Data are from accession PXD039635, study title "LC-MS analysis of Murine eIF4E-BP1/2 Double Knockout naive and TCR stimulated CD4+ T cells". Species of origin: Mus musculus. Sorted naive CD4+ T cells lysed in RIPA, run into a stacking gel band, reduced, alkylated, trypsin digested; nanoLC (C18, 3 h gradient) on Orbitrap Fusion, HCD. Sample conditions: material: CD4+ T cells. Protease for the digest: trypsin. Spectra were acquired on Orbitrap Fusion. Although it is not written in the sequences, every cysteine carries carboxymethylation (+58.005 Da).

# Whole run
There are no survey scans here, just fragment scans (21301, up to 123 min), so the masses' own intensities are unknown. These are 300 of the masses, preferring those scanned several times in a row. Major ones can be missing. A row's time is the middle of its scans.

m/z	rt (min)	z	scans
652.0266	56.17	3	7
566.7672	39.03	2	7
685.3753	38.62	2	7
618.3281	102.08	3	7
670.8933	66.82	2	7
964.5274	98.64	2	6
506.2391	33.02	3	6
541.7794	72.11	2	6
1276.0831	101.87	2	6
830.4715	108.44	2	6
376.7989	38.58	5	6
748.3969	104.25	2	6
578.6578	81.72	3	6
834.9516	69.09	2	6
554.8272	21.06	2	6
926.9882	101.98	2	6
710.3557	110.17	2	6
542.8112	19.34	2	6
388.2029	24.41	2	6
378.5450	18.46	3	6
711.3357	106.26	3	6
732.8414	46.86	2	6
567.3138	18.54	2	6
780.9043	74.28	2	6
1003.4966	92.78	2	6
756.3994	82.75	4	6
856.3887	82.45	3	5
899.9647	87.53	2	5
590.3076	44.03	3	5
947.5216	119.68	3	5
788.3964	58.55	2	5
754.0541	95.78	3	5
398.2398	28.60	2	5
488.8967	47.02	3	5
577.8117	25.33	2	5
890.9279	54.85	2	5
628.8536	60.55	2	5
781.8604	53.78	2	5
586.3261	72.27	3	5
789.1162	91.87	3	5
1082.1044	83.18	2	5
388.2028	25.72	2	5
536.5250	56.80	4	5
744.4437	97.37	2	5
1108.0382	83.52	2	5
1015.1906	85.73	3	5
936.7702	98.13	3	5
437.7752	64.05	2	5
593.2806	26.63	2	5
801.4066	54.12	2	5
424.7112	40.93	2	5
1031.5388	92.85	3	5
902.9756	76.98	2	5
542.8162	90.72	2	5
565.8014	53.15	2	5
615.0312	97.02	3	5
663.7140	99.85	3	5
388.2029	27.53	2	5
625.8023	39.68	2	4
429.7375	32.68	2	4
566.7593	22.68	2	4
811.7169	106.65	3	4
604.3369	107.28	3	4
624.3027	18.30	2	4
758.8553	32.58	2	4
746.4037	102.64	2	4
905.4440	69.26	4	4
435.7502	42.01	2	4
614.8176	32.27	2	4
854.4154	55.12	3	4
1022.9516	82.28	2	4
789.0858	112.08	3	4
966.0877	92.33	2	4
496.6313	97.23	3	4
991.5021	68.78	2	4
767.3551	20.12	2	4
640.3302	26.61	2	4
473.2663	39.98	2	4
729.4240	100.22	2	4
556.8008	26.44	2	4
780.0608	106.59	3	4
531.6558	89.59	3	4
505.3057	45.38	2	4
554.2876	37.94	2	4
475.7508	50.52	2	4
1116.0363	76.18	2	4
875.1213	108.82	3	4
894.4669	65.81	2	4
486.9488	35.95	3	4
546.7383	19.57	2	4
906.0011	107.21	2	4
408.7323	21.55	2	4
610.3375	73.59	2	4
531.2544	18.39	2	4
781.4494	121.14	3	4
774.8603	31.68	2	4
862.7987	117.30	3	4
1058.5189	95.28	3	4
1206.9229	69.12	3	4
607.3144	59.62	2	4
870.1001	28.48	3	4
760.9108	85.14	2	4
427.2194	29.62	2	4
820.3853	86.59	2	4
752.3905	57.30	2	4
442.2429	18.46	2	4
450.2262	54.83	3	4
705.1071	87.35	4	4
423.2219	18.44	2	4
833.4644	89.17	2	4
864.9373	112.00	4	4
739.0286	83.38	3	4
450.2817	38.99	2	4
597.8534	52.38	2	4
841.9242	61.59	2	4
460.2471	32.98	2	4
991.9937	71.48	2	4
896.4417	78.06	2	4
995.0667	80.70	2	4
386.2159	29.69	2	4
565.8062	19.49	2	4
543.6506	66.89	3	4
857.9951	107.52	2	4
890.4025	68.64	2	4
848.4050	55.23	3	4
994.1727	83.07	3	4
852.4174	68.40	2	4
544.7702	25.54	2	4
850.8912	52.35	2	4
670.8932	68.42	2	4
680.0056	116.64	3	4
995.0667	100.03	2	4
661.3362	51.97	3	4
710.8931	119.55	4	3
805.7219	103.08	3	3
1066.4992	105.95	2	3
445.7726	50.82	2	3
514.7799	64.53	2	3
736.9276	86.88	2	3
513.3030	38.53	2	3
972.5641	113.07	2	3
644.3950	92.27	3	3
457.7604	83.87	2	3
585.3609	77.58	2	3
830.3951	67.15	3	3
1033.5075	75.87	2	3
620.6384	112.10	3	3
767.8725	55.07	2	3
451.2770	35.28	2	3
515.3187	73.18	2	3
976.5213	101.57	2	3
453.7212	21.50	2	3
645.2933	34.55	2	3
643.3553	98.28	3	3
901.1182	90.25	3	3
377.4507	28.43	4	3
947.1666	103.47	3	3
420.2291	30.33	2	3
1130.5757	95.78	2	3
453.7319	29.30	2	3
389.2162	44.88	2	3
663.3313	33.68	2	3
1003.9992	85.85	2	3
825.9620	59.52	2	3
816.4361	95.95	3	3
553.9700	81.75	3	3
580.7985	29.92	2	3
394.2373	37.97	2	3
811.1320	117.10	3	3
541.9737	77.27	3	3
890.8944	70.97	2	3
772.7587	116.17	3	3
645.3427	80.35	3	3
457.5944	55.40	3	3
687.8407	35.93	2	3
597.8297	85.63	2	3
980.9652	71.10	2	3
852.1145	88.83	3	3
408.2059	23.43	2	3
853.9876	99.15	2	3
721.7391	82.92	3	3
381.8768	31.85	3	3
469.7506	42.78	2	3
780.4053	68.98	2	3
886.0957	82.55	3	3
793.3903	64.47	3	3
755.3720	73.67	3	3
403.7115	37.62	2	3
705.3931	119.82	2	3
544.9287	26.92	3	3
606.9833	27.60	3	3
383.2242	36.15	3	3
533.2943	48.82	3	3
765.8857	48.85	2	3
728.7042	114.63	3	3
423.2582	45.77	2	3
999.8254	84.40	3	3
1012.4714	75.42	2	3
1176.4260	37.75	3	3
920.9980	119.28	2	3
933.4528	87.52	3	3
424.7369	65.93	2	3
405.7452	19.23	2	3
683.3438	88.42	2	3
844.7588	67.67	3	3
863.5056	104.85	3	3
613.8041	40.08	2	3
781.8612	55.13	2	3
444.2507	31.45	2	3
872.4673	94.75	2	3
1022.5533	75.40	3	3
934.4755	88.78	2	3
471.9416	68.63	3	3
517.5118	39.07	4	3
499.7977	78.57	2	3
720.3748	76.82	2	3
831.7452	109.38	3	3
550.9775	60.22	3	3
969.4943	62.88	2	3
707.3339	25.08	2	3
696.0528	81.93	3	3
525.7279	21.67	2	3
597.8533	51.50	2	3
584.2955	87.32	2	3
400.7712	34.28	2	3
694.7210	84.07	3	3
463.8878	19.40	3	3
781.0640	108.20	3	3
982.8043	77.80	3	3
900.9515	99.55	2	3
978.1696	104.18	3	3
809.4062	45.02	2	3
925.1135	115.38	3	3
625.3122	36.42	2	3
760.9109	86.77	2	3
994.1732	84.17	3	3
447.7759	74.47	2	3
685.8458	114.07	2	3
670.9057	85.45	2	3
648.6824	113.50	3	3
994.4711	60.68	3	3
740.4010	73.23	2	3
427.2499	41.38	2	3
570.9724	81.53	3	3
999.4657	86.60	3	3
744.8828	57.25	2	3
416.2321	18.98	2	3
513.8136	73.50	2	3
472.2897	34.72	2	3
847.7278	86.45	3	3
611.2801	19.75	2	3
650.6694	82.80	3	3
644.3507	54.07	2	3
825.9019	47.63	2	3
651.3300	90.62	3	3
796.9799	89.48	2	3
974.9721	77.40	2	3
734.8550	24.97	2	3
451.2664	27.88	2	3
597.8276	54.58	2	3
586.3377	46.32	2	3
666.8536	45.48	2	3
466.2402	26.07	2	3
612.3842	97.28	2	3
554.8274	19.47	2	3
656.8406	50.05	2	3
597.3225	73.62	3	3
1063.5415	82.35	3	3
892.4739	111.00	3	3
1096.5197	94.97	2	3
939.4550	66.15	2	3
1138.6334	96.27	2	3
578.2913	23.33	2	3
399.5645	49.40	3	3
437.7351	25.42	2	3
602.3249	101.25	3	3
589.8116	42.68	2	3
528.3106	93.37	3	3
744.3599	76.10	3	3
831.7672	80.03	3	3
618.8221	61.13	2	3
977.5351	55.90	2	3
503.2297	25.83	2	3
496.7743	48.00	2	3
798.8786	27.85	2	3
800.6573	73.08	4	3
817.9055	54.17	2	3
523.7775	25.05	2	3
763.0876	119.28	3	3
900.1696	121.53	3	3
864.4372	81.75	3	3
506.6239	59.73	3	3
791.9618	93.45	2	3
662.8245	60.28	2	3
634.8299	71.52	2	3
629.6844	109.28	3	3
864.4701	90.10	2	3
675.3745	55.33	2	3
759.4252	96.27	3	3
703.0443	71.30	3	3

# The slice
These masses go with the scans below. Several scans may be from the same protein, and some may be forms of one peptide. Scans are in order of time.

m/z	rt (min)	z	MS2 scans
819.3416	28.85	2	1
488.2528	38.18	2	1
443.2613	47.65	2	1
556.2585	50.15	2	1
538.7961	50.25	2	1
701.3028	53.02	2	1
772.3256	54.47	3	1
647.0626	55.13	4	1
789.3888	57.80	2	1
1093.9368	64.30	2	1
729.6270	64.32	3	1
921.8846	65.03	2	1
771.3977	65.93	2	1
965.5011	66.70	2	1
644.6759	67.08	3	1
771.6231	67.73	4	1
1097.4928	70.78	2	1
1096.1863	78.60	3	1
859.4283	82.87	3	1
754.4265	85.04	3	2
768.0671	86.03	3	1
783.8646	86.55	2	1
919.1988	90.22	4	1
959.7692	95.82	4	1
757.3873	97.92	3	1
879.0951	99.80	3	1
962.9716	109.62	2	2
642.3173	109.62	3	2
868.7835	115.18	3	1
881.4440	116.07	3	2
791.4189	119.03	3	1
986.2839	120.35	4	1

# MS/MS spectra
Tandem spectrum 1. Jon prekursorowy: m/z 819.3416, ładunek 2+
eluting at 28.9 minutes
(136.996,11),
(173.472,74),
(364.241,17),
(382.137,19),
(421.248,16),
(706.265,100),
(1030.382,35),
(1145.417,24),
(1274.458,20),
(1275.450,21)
Call: IIHEDGYSEEECR
P(correct): 0.90
Fragment matches: 1030.382 y8; 1145.417 y9; 1274.458 y10; 706.265 y11(2+); 364.241 b3; 382.137 internal-HED

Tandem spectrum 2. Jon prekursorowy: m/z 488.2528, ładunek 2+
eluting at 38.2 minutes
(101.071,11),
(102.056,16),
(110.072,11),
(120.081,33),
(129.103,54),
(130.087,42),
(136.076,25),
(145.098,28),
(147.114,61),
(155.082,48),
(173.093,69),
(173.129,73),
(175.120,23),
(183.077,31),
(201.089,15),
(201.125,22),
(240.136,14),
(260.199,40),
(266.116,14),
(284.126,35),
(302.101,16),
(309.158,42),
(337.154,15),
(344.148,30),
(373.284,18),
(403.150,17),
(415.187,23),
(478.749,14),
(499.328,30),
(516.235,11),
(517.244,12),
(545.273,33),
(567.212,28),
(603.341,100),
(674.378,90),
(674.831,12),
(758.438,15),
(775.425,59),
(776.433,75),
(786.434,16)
Call: EATADDLIK
P(correct): 0.99
Fragment matches: 147.114 y1; 260.199 y2; 373.284 y3; 603.341 y5; 674.378 y6; 775.425 y7; 201.089 b2; 129.103 y1-18; 130.087 y1-17; 183.077 b2-18; 284.126 b3-18; 102.056 a1; 173.093 a2; 302.101 internal-ADD; 344.148 internal-DDL; 403.150 internal-TADD; 415.187 internal-ADDL

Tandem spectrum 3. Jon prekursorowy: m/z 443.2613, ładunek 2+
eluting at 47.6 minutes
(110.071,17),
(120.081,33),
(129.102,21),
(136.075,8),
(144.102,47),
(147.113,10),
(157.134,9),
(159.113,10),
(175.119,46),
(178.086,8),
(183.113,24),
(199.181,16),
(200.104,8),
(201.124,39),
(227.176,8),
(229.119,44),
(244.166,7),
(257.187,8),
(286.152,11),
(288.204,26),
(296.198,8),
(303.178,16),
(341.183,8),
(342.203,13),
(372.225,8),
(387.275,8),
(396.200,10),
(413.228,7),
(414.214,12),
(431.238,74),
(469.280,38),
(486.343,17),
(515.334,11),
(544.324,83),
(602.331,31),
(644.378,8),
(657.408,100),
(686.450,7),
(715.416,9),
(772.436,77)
Call: LDLLQQR
P(correct): 0.99
Fragment matches: 175.119 y1; 303.178 y2; 431.238 y3; 544.324 y4; 657.408 y5; 772.436 y6; 229.119 b2; 342.203 b3; 286.152 y2-17; 413.228 y3-18; 414.214 y3-17; 201.124 a2; 199.181 internal-LL-28; 227.176 internal-LL

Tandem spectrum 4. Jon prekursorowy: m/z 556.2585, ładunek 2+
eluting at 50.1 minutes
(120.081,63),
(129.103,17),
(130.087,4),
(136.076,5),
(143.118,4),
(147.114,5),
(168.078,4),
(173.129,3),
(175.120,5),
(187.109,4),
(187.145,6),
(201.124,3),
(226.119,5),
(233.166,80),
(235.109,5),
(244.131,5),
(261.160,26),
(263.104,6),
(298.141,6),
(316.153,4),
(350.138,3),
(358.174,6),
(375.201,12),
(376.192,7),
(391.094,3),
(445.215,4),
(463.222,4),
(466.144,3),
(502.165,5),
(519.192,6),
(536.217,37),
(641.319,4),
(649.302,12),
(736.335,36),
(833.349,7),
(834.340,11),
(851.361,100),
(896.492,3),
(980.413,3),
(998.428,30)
Call: LFDSICNNK
P(correct): 0.99
Fragment matches: 147.114 y1; 375.201 y3; 536.217 y4; 649.302 y5; 736.335 y6; 998.428 y8; 261.160 b2; 376.192 b3; 463.222 b4; 851.361 b7; 129.103 y1-18; 130.087 y1-17; 244.131 y2-17; 519.192 y4-17; 980.413 y8-18; 358.174 b3-18; 445.215 b4-18; 833.349 b7-18; 834.340 b7-17; 233.166 a2; 173.129 internal-SI-28; 201.124 internal-SI; 235.109 internal-FD-28; 263.104 internal-FD; 298.141 internal-DSI-18; 316.153 internal-DSI; 350.138 internal-FDS; 120.081 imm F

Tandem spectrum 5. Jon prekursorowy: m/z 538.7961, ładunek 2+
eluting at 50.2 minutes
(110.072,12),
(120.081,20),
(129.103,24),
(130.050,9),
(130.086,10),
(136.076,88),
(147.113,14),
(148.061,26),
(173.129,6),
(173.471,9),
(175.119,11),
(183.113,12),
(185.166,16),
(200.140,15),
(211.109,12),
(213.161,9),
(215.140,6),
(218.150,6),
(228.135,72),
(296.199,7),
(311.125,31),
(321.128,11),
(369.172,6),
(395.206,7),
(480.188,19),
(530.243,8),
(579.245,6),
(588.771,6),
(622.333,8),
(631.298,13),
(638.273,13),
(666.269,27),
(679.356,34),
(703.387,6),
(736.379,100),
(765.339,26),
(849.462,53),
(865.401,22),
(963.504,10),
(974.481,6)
Call: LNIGGGGLGYR
P(correct): 0.99
Fragment matches: 175.119 y1; 395.206 y3; 622.333 y6; 679.356 y7; 736.379 y8; 849.462 y9; 963.504 y10; 228.135 b2; 211.109 b2-17; 200.140 a2; 136.076 imm Y

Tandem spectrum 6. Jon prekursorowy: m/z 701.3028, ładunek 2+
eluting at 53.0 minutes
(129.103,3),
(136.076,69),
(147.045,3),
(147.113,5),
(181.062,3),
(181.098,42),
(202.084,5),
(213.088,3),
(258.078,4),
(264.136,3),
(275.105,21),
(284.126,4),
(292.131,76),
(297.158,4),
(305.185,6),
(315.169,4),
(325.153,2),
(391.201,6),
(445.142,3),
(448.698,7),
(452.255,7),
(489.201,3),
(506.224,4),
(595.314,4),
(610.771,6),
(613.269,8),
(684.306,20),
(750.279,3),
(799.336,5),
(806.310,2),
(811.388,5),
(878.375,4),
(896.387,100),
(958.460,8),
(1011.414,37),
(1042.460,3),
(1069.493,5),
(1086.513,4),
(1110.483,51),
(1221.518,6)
Call: YQVDPDACFSAK
P(correct): 0.99
Fragment matches: 147.113 y1; 305.185 y3; 452.255 y4; 613.269 y5; 684.306 y6; 799.336 y7; 896.387 y8; 448.698 y8(2+); 1011.414 y9; 1110.483 y10; 292.131 b2; 391.201 b3; 506.224 b4; 129.103 y1-18; 878.375 y8-18; 1221.518 y11-17; 610.771 y11-18(2+); 275.105 b2-17; 489.201 b4-17; 264.136 a2; 213.088 internal-DP; 284.126 internal-PDA; 445.142 internal-PDAC; 136.076 imm Y

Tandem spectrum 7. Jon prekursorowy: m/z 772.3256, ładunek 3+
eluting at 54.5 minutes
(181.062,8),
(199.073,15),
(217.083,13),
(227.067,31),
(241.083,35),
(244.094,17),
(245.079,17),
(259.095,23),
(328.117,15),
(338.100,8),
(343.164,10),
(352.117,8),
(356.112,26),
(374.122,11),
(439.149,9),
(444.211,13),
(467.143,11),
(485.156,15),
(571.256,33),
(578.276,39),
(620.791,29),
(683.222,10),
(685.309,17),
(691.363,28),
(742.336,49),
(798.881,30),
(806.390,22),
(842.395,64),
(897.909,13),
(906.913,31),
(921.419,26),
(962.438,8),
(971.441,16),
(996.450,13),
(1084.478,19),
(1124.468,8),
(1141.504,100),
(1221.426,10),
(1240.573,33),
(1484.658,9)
Call: EDEEESLNEVGYDDIGGCRK
P(correct): 0.99
Fragment matches: 578.276 y5; 691.363 y6; 806.390 y7; 921.419 y8; 1084.478 y9; 1141.504 y10; 571.256 y10(2+); 1240.573 y11; 620.791 y11(2+); 685.309 y12(2+); 742.336 y13(2+); 798.881 y14(2+); 842.395 y15(2+); 906.913 y16(2+); 971.441 y17(2+); 245.079 b2; 374.122 b3; 1124.468 y10-17; 897.909 y16-18(2+); 962.438 y17-18(2+); 227.067 b2-18; 356.112 b3-18; 485.156 b4-18; 217.083 a2; 241.083 internal-EE-18; 244.094 internal-NE; 259.095 internal-EE; 343.164 internal-NEV; 444.211 internal-ESLN

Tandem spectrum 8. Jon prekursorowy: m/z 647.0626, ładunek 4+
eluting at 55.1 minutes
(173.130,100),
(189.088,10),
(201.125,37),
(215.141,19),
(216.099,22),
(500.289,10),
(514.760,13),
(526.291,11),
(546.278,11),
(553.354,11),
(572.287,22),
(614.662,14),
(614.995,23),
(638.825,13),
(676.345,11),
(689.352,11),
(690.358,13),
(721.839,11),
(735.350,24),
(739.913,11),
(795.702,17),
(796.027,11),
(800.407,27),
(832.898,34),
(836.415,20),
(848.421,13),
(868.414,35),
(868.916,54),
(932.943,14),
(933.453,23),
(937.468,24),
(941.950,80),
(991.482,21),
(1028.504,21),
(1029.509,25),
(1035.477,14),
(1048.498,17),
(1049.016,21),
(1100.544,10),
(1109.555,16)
Call: SLSTTNVFACSDRPTVIYSSNHK
P(correct): 0.90
Fragment matches: 572.287 y5; 735.350 y6; 848.421 y7; 832.898 y14(2+); 868.414 y15(2+); 941.950 y16(2+); 991.482 y17(2+); 1048.498 y18(2+); 795.702 y21(3+); 201.125 b2; 932.943 y16-18(2+); 933.453 y16-17(2+); 173.130 a2; 189.088 internal-ST; 216.099 internal-TN; 868.916 y15(2+) 13C

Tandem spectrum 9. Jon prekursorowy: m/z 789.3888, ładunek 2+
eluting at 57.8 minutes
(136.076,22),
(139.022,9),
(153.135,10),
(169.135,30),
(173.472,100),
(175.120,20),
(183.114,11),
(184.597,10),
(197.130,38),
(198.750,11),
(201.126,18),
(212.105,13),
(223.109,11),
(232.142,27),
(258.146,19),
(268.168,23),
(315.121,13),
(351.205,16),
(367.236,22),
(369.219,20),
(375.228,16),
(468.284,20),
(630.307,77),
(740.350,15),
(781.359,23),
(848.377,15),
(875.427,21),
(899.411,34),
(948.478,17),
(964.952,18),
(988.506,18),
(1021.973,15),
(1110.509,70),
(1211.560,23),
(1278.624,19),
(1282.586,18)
Call: VPVATPNPGDPWN[+0.9840]GR
P(correct): 0.95
Fragment matches: 175.120 y1; 232.142 y2; 630.307 y5; 899.411 y8; 1110.509 y10; 1211.560 y11; 1282.586 y12; 197.130 b2; 367.236 b4; 468.284 b5; 948.478 b10; 169.135 a2; 212.105 internal-PN; 268.168 internal-PVA; 369.219 internal-PVAT

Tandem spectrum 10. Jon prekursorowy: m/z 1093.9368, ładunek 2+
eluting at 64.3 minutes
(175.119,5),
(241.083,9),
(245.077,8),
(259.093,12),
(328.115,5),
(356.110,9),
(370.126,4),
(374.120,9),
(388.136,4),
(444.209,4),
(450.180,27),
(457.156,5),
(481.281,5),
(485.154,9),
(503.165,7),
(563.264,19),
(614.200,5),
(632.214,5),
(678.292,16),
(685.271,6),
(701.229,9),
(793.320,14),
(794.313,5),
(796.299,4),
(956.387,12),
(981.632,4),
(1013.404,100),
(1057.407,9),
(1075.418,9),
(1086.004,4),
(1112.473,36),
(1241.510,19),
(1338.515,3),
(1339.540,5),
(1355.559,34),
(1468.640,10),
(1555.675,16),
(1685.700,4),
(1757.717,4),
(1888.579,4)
Compared with scan 7, this peptide measures about 128.10 Da lighter. The peaks in common include scan 7's b2 and b3. Shifted by that mass: scan 7's y5 to 450.180 (y4 here), y6 to 563.264 (y5 here), y7 to 678.292 (y6 here), y8 to 793.320 (y7 here), y9 to 956.387 (y8 here).
Call: EDEEESLNEVGYDDIGGCR
P(correct): 0.99
Fragment matches: 175.119 y1; 450.180 y4; 563.264 y5; 678.292 y6; 793.320 y7; 956.387 y8; 1013.404 y9; 1112.473 y10; 1241.510 y11; 1355.559 y12; 1468.640 y13; 1555.675 y14; 245.077 b2; 374.120 b3; 503.165 b4; 632.214 b5; 1075.418 b9; 1338.515 y12-17; 356.110 b3-18; 485.154 b4-18; 614.200 b5-18; 701.229 b6-18; 1057.407 b9-18; 241.083 internal-EE-18; 259.093 internal-EE; 370.126 internal-EEE-18; 388.136 internal-EEE; 444.209 internal-ESLN

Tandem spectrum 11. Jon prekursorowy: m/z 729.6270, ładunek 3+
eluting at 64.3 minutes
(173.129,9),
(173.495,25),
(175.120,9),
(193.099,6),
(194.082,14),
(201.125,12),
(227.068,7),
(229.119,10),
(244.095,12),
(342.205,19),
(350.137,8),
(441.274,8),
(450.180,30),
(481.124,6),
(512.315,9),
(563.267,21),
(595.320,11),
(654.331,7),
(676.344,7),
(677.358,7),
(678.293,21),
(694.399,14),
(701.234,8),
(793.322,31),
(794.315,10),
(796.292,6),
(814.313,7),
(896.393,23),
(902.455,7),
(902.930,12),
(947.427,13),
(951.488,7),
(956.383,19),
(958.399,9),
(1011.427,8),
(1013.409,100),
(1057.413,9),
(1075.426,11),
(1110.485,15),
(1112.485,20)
Same neutral mass as scan 10, in a different charge state and at about the same time. Recurring here: scan 10's y1, y4, y5, y6, y7, y8, y9 and y10.
Call: EDEEESLNEVGYDDIGGCR
P(correct): 0.90
Fragment matches: 175.120 y1; 450.180 y4; 563.267 y5; 678.293 y6; 793.322 y7; 956.383 y8; 1013.409 y9; 1112.485 y10; 1075.426 b9; 227.068 b2-18; 701.234 b6-18; 814.313 b7-18; 1057.413 b9-18; 173.129 internal-SL-28; 201.125 internal-SL; 229.119 internal-EV; 244.095 internal-NE

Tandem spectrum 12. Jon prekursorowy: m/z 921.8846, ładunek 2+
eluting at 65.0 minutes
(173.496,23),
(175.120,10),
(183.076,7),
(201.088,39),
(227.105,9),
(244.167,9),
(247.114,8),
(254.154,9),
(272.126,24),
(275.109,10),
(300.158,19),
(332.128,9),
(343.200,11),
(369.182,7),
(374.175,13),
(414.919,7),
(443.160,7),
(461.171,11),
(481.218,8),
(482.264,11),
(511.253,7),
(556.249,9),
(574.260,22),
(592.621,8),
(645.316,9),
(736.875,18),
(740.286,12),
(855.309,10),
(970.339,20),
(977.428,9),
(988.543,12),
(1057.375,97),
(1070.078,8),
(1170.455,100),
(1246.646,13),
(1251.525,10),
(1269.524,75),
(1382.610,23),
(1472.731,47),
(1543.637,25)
Call: EAVCIVLSDDTCSDEK
P(correct): 0.99
Fragment matches: 740.286 y6; 855.309 y7; 970.339 y8; 1057.375 y9; 1170.455 y10; 1269.524 y11; 1382.610 y12; 1543.637 y13; 201.088 b2; 300.158 b3; 461.171 b4; 574.260 b5; 1251.525 y11-18; 183.076 b2-18; 443.160 b4-18; 556.249 b5-18; 247.114 internal-CI-28; 275.109 internal-CI; 332.128 internal-AVC; 374.175 internal-VCI

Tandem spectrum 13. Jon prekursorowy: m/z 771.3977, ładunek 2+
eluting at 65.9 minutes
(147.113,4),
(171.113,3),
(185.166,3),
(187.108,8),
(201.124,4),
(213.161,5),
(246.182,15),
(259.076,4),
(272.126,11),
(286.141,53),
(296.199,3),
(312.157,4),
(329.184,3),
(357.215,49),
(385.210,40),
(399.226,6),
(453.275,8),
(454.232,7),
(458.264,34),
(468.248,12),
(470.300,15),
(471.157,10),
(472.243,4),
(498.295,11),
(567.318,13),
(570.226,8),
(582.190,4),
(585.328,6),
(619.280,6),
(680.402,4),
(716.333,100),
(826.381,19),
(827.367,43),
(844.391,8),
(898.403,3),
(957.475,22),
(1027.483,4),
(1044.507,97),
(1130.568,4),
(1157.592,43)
Call: LGDVISIQPCPDVK
P(correct): 0.99
Fragment matches: 147.113 y1; 246.182 y2; 458.264 y4; 619.280 y5; 716.333 y6; 844.391 y7; 957.475 y8; 1044.507 y9; 1157.592 y10; 171.113 b2; 286.141 b3; 385.210 b4; 498.295 b5; 585.328 b6; 826.381 y7-18; 827.367 y7-17; 1027.483 y9-17; 567.318 b6-18; 680.402 b7-18; 357.215 a4; 470.300 a5; 185.166 internal-VI-28; 201.124 internal-IS; 213.161 internal-VI; 259.076 internal-PC; 272.126 internal-GDV; 312.157 internal-PDV; 329.184 internal-SIQ; 471.157 internal-PCPD; 570.226 internal-PCPDV

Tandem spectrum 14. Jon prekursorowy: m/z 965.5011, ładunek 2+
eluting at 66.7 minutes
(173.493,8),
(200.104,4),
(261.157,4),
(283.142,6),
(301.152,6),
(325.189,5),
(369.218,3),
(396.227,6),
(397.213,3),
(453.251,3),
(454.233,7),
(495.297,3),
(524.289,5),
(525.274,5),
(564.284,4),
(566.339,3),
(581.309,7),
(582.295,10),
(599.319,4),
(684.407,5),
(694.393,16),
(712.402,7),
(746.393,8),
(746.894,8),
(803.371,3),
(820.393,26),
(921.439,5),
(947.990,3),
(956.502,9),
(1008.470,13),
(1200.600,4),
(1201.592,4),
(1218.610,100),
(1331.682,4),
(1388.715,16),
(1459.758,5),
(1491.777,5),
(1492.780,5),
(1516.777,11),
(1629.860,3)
Call: QATLGAGLPISTPCTTVNK
P(correct): 0.99
Fragment matches: 261.157 y2; 820.393 y7; 921.439 y8; 1008.470 y9; 1218.610 y11; 1331.682 y12; 1388.715 y13; 1459.758 y14; 1516.777 y15; 1629.860 y16; 200.104 b2; 301.152 b3; 599.319 b7; 712.402 b8; 803.371 y7-17; 1200.600 y11-18; 1201.592 y11-17; 283.142 b3-18; 396.227 b4-18; 397.213 b4-17; 453.251 b5-18; 454.233 b5-17; 524.289 b6-18; 525.274 b6-17; 581.309 b7-18; 582.295 b7-17; 694.393 b8-18; 684.407 a8; 956.502 p-18(2+)

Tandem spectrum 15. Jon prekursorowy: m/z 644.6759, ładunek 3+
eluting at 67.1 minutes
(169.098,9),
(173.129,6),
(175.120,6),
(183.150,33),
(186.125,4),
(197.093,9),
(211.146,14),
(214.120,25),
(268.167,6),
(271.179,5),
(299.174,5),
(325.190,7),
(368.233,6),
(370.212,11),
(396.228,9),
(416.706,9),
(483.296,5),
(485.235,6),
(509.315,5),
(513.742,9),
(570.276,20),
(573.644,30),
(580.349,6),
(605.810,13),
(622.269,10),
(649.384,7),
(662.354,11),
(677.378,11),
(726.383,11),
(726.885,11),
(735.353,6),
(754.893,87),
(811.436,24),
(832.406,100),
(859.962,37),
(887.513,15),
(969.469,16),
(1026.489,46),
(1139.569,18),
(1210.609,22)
Call: VNPLGGAIALGHPLGCTGAR
P(correct): 0.99
Fragment matches: 175.120 y1; 622.269 y6; 735.353 y7; 832.406 y8; 416.706 y8(2+); 969.469 y9; 485.235 y9(2+); 1026.489 y10; 513.742 y10(2+); 1139.569 y11; 1210.609 y12; 605.810 y12(2+); 662.354 y13(2+); 726.383 y15(2+); 754.893 y16(2+); 811.436 y17(2+); 859.962 y18(2+); 573.644 y18(3+); 214.120 b2; 197.093 b2-17; 186.125 a2; 183.150 internal-PL-28; 211.146 internal-PL; 268.167 internal-PLG; 299.174 internal-LGGA; 325.190 internal-NPL; 396.228 internal-PLGGA; 509.315 internal-PLGGAI; 726.885 y15(2+) 13C

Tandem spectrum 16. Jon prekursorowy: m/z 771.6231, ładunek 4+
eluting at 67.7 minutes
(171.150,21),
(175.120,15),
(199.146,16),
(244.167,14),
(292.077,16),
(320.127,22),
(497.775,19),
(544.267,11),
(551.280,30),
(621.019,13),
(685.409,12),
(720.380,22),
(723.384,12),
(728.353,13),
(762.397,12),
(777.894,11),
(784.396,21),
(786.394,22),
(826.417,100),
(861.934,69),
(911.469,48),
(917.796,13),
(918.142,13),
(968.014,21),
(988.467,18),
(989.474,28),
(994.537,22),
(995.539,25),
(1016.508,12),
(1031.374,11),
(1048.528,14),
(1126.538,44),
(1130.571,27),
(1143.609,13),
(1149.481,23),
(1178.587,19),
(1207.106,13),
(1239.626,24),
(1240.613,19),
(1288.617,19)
Call: VVETDPSPYCIVAPDTVIHCEGEPIKR
P(correct): 0.99
Fragment matches: 175.120 y1; 989.474 y8; 1126.538 y9; 1239.626 y10; 720.380 y12(2+); 777.894 y13(2+); 826.417 y14(2+); 551.280 y14(3+); 861.934 y15(2+); 911.469 y16(2+); 968.014 y17(2+); 1048.528 y18(2+); 1178.587 y20(2+); 199.146 b2; 544.267 b5; 728.353 b7; 988.467 b9; 1149.481 b10; 171.150 a2

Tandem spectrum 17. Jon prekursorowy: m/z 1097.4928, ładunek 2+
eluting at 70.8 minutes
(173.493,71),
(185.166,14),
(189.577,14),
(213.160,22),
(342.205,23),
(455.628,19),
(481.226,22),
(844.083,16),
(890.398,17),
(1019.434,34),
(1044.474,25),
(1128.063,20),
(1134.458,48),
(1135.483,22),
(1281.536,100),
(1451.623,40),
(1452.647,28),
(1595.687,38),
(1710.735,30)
Call: VLEAADGSGIFDEDEDDLQR
P(correct): 0.90
Fragment matches: 890.398 y7; 1019.434 y8; 1134.458 y9; 1281.536 y10; 1451.623 y12; 1595.687 y14; 1710.735 y15; 213.160 b2; 342.205 b3; 185.166 a2

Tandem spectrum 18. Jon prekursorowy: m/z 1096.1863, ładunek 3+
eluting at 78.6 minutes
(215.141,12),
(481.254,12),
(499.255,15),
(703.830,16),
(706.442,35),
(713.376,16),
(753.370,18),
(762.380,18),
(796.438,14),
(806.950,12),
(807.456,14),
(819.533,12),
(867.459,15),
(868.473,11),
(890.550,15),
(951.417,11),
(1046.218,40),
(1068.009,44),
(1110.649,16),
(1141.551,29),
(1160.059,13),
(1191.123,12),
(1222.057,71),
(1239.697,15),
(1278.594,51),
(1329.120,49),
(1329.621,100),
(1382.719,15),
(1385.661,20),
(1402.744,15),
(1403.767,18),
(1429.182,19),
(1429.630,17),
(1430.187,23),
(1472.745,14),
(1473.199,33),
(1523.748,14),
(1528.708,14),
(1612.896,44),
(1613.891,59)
Call: ITQSSLTICFPEYTGANKYDEAASYIQSK
P(correct): 0.90
Fragment matches: 867.459 y8; 1068.009 y19(2+); 1141.551 y20(2+); 1222.057 y21(2+); 1278.594 y22(2+); 1329.120 y23(2+); 1385.661 y24(2+); 1429.182 y25(2+); 215.141 b2; 499.255 b5-18; 1329.621 y23(2+) 13C

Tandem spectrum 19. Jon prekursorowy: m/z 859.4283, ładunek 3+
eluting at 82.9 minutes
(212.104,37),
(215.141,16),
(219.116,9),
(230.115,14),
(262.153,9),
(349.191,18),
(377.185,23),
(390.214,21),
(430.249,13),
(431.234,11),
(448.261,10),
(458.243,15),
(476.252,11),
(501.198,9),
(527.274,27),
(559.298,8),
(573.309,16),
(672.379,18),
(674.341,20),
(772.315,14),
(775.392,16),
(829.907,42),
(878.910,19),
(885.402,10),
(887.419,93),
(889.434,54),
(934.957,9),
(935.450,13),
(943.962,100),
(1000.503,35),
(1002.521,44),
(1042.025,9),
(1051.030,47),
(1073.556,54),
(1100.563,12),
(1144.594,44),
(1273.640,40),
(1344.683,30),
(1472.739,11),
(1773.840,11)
Call: GTAFVTLLN[+0.9840]GEQAEAAINTFHQSR
P(correct): 0.99
Fragment matches: 262.153 y2; 390.214 y3; 527.274 y4; 674.341 y5; 775.392 y6; 889.434 y7; 1002.521 y8; 1073.556 y9; 1144.594 y10; 1273.640 y11; 1344.683 y12; 1472.739 y13; 829.907 y15(2+); 1773.840 y16; 887.419 y16(2+); 943.962 y17(2+); 1000.503 y18(2+); 1051.030 y19(2+); 1100.563 y20(2+); 230.115 b3; 377.185 b4; 476.252 b5; 878.910 y16-17(2+); 934.957 y17-18(2+); 935.450 y17-17(2+); 1042.025 y19-18(2+); 212.104 b3-18; 458.243 b5-18; 559.298 b6-18; 672.379 b7-18; 349.191 a4; 448.261 a5; 215.141 internal-TL; 219.116 internal-AF

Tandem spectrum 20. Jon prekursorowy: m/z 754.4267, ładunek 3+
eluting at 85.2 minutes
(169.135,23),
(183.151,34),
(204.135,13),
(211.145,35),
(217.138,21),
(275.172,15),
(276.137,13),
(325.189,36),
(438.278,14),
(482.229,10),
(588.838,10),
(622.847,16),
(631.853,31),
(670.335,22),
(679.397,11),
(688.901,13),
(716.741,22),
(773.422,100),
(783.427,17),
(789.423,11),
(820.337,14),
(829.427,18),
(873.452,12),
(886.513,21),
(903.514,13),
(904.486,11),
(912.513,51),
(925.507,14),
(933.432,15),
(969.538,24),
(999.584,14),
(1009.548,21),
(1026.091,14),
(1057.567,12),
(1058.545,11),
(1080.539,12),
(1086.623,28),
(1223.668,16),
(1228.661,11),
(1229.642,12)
Call: IPLNPYLNLHSLLPSSNLAGK
P(correct): 0.99
Fragment matches: 204.135 y2; 275.172 y3; 773.422 y8; 886.513 y9; 999.584 y10; 1086.623 y11; 1223.668 y12; 912.513 y17(2+); 969.538 y18(2+); 1026.091 y19(2+); 716.741 y20(3+); 211.145 b2; 438.278 b4; 925.507 b8; 631.853 b11(2+); 903.514 y17-18(2+); 622.847 b11-18(2+); 679.397 b12-18(2+); 183.151 a2; 325.189 internal-PLN

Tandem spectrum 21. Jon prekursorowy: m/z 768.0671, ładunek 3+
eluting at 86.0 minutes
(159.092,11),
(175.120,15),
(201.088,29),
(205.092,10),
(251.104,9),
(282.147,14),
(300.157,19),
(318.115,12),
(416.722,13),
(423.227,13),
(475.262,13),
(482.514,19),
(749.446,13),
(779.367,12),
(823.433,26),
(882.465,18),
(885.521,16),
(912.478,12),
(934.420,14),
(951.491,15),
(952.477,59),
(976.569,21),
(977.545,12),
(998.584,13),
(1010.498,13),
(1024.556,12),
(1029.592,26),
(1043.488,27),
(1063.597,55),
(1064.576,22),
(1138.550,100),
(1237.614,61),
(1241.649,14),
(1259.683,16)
Call: ARPEELSVCPVSGGLSNLLFR
P(correct): 0.90
Fragment matches: 175.120 y1; 976.569 y9; 1063.597 y10; 882.465 b8; 1043.488 b9

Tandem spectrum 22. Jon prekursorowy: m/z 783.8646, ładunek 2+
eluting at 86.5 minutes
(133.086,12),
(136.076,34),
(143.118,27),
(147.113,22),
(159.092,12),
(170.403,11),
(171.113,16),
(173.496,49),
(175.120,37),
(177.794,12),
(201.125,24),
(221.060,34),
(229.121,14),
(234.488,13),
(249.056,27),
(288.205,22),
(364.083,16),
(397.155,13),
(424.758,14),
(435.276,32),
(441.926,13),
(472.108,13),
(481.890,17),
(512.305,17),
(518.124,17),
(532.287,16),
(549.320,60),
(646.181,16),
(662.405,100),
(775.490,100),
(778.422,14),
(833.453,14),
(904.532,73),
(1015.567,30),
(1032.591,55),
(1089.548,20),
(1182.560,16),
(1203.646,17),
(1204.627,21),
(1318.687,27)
Call: SCDGNQELLNFLR
P(correct): 0.99
Fragment matches: 175.120 y1; 288.205 y2; 435.276 y3; 549.320 y4; 662.405 y5; 775.490 y6; 904.532 y7; 1032.591 y8; 1203.646 y10; 1318.687 y11; 249.056 b2; 364.083 b3; 532.287 y4-17; 1015.567 y8-17; 518.124 b5-17; 646.181 b6-17; 221.060 a2

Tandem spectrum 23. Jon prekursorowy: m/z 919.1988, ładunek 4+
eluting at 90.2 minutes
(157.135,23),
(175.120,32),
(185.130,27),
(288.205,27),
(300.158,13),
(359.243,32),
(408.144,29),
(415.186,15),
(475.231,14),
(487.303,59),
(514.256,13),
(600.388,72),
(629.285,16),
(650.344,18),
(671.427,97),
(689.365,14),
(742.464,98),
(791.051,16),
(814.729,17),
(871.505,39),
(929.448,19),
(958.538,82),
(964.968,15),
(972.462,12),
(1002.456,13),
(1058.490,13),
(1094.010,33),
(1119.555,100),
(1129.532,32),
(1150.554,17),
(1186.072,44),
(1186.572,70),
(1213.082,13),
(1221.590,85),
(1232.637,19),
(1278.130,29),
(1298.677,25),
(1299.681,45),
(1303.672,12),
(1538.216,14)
Call: LADDVDLEQVANETHGHVGADLAALCSEAALQAIR
P(correct): 0.99
Fragment matches: 175.120 y1; 288.205 y2; 359.243 y3; 487.303 y4; 600.388 y5; 671.427 y6; 742.464 y7; 871.505 y8; 958.538 y9; 1119.555 y10; 1232.637 y11; 1303.672 y12; 185.130 b2; 300.158 b3; 415.186 b4; 514.256 b5; 629.285 b6; 972.462 b18(2+); 1094.010 b21(2+); 1150.554 b22(2+); 1186.072 b23(2+); 791.051 b23(3+); 1221.590 b24(2+); 814.729 b24(3+); 1278.130 b25(2+); 1129.532 b33(3+); 1213.082 b24-17(2+); 157.135 a2; 1186.572 b23(2+) 13C

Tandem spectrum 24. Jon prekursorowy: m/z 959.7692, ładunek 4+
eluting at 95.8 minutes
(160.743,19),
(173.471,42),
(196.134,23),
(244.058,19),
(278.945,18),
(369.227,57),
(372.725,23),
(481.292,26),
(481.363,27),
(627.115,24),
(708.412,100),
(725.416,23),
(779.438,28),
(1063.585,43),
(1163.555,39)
Call: KPGILGDSPLGTLQAGAQPSNSLLGELSAGGGLAPELPPR
P(correct): 0.60
Fragment matches: 369.227 y3; 708.412 y6; 779.438 y7; 1063.585 y11

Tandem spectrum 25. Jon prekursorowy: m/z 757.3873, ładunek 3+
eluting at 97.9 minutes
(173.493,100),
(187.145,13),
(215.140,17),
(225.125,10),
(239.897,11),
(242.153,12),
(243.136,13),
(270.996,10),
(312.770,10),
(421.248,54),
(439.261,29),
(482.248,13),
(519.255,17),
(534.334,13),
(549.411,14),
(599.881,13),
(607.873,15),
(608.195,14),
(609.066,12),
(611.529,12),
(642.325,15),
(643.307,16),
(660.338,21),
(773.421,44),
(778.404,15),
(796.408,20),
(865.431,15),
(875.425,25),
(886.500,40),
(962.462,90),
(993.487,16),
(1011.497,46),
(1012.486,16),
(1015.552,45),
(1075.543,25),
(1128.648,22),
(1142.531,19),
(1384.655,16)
Call: LHAVCTLSQMLEILQQQEK
P(correct): 0.90
Fragment matches: 660.338 y5; 773.421 y6; 886.500 y7; 1015.552 y8; 1128.648 y9; 421.248 b4; 796.408 b7; 1011.497 b9; 1142.531 b10; 1384.655 b12; 642.325 y5-18; 643.307 y5-17; 778.404 b7-18; 865.431 b8-18; 993.487 b9-18; 187.145 internal-TL-28; 215.140 internal-TL; 225.125 internal-LE-18; 242.153 internal-LQ; 243.136 internal-LE

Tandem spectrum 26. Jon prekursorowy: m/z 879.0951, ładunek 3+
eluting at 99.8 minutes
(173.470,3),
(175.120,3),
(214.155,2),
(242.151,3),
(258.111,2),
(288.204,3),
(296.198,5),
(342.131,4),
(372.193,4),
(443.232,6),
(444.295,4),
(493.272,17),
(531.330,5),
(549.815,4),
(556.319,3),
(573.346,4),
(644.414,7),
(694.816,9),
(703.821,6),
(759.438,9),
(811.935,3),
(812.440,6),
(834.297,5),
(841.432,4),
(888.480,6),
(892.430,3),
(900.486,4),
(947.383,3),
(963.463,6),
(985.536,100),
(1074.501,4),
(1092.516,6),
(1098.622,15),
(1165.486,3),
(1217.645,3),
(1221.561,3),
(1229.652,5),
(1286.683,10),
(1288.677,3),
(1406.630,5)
Call: QLFALSCAAEEQGMLPEDLSGVIR
P(correct): 0.99
Fragment matches: 175.120 y1; 288.204 y2; 444.295 y4; 531.330 y5; 644.414 y6; 759.438 y7; 888.480 y8; 985.536 y9; 493.272 y9(2+); 1098.622 y10; 549.815 y10(2+); 1229.652 y11; 1286.683 y12; 242.151 b2; 573.346 b5; 892.430 b8; 963.463 b9; 1092.516 b10; 1221.561 b11; 1406.630 b13; 372.193 b3-17; 443.232 b4-17; 556.319 b5-17; 1074.501 b10-18; 214.155 a2; 258.111 internal-EQ; 342.131 internal-PED

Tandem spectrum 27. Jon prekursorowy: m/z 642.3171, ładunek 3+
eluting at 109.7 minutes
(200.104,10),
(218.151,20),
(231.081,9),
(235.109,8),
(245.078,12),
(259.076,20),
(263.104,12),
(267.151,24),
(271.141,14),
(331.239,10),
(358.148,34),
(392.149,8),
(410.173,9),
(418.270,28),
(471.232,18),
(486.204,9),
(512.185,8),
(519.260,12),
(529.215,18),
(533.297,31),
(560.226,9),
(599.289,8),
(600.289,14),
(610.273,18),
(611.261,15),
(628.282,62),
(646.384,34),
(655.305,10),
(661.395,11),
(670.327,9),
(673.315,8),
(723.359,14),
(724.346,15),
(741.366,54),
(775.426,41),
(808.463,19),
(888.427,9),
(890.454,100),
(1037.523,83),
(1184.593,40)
Call: QAAPCVLFFDELDSIAK
P(correct): 0.99
Fragment matches: 218.151 y2; 331.239 y3; 418.270 y4; 533.297 y5; 267.151 y5(2+); 646.384 y6; 775.426 y7; 890.454 y8; 1037.523 y9; 519.260 y9(2+); 1184.593 y10; 200.104 b2; 271.141 b3; 529.215 b5; 628.282 b6; 741.366 b7; 888.427 b8; 512.185 b5-17; 610.273 b6-18; 611.261 b6-17; 723.359 b7-18; 724.346 b7-17; 600.289 a6; 231.081 internal-PC-28; 235.109 internal-FD-28; 245.078 internal-DE; 259.076 internal-PC; 263.104 internal-FD; 358.148 internal-PCV; 392.149 internal-FDE; 410.173 internal-FFD; 471.232 internal-PCVL

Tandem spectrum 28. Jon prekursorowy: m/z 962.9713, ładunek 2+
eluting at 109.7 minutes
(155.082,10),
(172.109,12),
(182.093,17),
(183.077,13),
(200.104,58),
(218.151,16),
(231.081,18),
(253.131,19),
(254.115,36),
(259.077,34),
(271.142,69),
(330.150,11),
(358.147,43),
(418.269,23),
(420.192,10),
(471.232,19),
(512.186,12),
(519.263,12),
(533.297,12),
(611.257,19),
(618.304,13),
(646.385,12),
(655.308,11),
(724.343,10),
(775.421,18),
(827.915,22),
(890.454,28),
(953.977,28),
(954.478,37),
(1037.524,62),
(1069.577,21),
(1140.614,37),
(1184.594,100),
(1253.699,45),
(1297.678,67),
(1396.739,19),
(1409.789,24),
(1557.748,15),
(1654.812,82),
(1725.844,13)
The same neutral mass as scan 27, at another charge and at about the same time. The peaks in common include that scan's y4, y5, y6, y7, y8, y9, y9(2+) and y10.
Call: QAAPCVLFFDELDSIAK
P(correct): 0.99
Fragment matches: 218.151 y2; 418.269 y4; 533.297 y5; 646.385 y6; 775.421 y7; 890.454 y8; 1037.524 y9; 519.263 y9(2+); 1184.594 y10; 1297.678 y11; 1396.739 y12; 1557.748 y13; 1654.812 y14; 827.915 y14(2+); 1725.844 y15; 200.104 b2; 271.142 b3; 182.093 b2-18; 183.077 b2-17; 253.131 b3-18; 254.115 b3-17; 512.186 b5-17; 611.257 b6-17; 724.343 b7-17; 172.109 a2; 953.977 p-18(2+); 231.081 internal-PC-28; 259.077 internal-PC; 358.147 internal-PCV; 471.232 internal-PCVL; 618.304 internal-PCVLF; 954.478 p-18(2+) 13C

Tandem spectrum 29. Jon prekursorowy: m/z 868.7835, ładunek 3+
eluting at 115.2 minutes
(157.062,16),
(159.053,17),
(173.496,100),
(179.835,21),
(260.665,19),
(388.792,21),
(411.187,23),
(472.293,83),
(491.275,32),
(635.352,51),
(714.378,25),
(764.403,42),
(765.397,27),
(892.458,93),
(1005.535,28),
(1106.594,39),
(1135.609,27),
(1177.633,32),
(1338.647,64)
Call: QLDALAQQIATLCATLQEYPSIR
P(correct): 0.90
Fragment matches: 472.293 y4; 635.352 y5; 764.403 y6; 892.458 y7; 1005.535 y8; 1106.594 y9; 1177.633 y10; 1338.647 y11; 411.187 b4-17; 1135.609 b11-18

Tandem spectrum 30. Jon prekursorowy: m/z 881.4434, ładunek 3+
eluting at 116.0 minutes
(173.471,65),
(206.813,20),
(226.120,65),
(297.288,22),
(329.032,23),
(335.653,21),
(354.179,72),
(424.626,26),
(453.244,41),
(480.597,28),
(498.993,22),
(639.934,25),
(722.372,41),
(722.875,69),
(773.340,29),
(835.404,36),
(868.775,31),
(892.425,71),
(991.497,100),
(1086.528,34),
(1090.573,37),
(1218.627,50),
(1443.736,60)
Call: EALAQCVLAEIPQQVVGYFNTYK
P(correct): 0.90
Fragment matches: 835.404 y6; 892.425 y7; 991.497 y8; 1090.573 y9; 1218.627 y10; 1443.736 y12; 722.372 y12(2+); 1086.528 b10; 226.120 internal-PQ; 354.179 internal-PQQ; 722.875 y12(2+) 13C

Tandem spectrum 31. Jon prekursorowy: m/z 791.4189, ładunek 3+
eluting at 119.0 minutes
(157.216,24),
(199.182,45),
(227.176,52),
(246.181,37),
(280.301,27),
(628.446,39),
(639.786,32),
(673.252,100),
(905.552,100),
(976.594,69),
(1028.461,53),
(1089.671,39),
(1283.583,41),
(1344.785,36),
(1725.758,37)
Call: LLEPICDADPSALANYVVALVK
P(correct): 0.90
Fragment matches: 246.181 y2; 628.446 y6; 905.552 y8; 976.594 y9; 1089.671 y10; 1344.785 y13; 227.176 b2; 1028.461 b9; 1283.583 b12; 199.182 a2; 673.252 internal-PICDAD

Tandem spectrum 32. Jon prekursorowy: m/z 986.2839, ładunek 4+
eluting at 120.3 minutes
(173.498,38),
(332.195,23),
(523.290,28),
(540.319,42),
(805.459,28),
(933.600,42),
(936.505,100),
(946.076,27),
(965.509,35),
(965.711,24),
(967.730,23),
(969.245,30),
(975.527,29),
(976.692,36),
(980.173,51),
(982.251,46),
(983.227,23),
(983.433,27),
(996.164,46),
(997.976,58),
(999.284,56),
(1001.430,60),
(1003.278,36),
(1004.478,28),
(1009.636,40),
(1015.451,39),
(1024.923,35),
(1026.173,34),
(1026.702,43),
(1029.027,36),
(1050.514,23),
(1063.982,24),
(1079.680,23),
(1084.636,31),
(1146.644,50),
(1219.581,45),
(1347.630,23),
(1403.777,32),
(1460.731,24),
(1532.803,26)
Call: QGLLGAPPAMPLLSGPALSTALLQLALQSQSQNQSQGQK
P(correct): 0.90
Fragment matches: 332.195 y3; 1004.478 y9; 1219.581 y11; 1347.630 y12; 1460.731 y13; 540.319 b6; 805.459 b9; 936.505 b10; 1146.644 b12; 1403.777 b15; 523.290 b6-17

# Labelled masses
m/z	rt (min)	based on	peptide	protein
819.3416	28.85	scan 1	IIHEDGYSEEECR	Gnai2
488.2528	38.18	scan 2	EATADDLIK	Ddb1
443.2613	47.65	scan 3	LDLLQQR	Cbl (or a close relative)
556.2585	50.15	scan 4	LFDSICNNK	Gnai2 (or a close relative)
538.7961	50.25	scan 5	LNIGGGGLGYR	Ddx42
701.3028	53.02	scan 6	YQVDPDACFSAK	Vdac1
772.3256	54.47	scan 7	EDEEESLNEVGYDDIGGCRK	Vcp
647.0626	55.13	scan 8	SLSTTNVFACSDRPTVIYSSNHK	Ddb1
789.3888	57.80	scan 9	VPVATPNPGDPWN[+0.9840]GR	Cbl
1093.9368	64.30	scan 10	EDEEESLNEVGYDDIGGCR	Vcp
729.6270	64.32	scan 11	EDEEESLNEVGYDDIGGCR	Vcp
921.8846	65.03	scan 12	EAVCIVLSDDTCSDEK	Vcp
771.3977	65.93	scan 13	LGDVISIQPCPDVK	Vcp
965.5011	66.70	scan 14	QATLGAGLPISTPCTTVNK	Acat1
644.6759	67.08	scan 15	VNPLGGAIALGHPLGCTGAR	Acaa1a (or a close relative)
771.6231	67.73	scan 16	VVETDPSPYCIVAPDTVIHCEGEPIKR	Vcp
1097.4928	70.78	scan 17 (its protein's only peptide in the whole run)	VLEAADGSGIFDEDEDDLQR	Atxn3 (rests on one peptide)
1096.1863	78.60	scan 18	ITQSSLTICFPEYTGANKYDEAASYIQSK	Gnai2
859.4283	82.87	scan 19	GTAFVTLLN[+0.9840]GEQAEAAINTFHQSR	Raver1
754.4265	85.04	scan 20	IPLNPYLNLHSLLPSSNLAGK	Raver1
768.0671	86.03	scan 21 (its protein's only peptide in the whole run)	ARPEELSVCPVSGGLSNLLFR	Chkb (rests on one peptide)
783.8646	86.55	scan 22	SCDGNQELLNFLR	Baz1b
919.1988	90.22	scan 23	LADDVDLEQVANETHGHVGADLAALCSEAALQAIR	Vcp
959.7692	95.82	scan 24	KPGILGDSPLGTLQAGAQPSNSLLGELSAGGGLAPELPPR (uncertain)	Raver1, if the peptide is right
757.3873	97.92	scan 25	LHAVCTLSQMLEILQQQEK	Umps
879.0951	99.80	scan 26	QLFALSCAAEEQGMLPEDLSGVIR	Gnai2
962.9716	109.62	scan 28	QAAPCVLFFDELDSIAK	Vcp
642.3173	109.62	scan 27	QAAPCVLFFDELDSIAK	Vcp
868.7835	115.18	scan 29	QLDALAQQIATLCATLQEYPSIR	Stxbp2
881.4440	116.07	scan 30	EALAQCVLAEIPQQVVGYFNTYK	Cpne3
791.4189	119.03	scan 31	LLEPICDADPSALANYVVALVK	Rbm27
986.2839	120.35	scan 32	QGLLGAPPAMPLLSGPALSTALLQLALQSQSQNQSQGQK	Raver1

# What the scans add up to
- Scans 1, 4, 18 and 26: 4 peptides of Guanine nucleotide-binding protein G(i) subunit alpha-2 (Gnai2, P08752). These scans cover residues 55-67, 106-129, 250-258 and 279-307 of its 355 residues. 1 of the peptides could also come from a close relative.
- Scans 2 and 8: 2 peptides of DNA damage-binding protein 1 (Ddb1, Q3U1J4). These scans cover residues 643-665 and 1123-1131 of its 1140 residues.
- Scans 3 and 9: 2 peptides of E3 ubiquitin-protein ligase CBL (Cbl, P22682). These scans cover residues 498-504 and 596-610 of its 913 residues. 1 of the peptides could also come from a close relative.
- Scans 7, 10, 11, 12, 13, 16, 23, 27 and 28: 7 peptides of Transitional endoplasmic reticulum ATPase (Vcp, Q01853). These scans cover residues 66-81, 96-109, 165-211, 390-424 and 568-584 of its 806 residues.
- Scans 19, 20 and 32: 3 peptides of Ribonucleoprotein PTB-binding 1 (Raver1, Q9CW46). These scans cover residues 94-117, 359-397 and 510-530 of its 748 residues. Scan 24 may belong here too.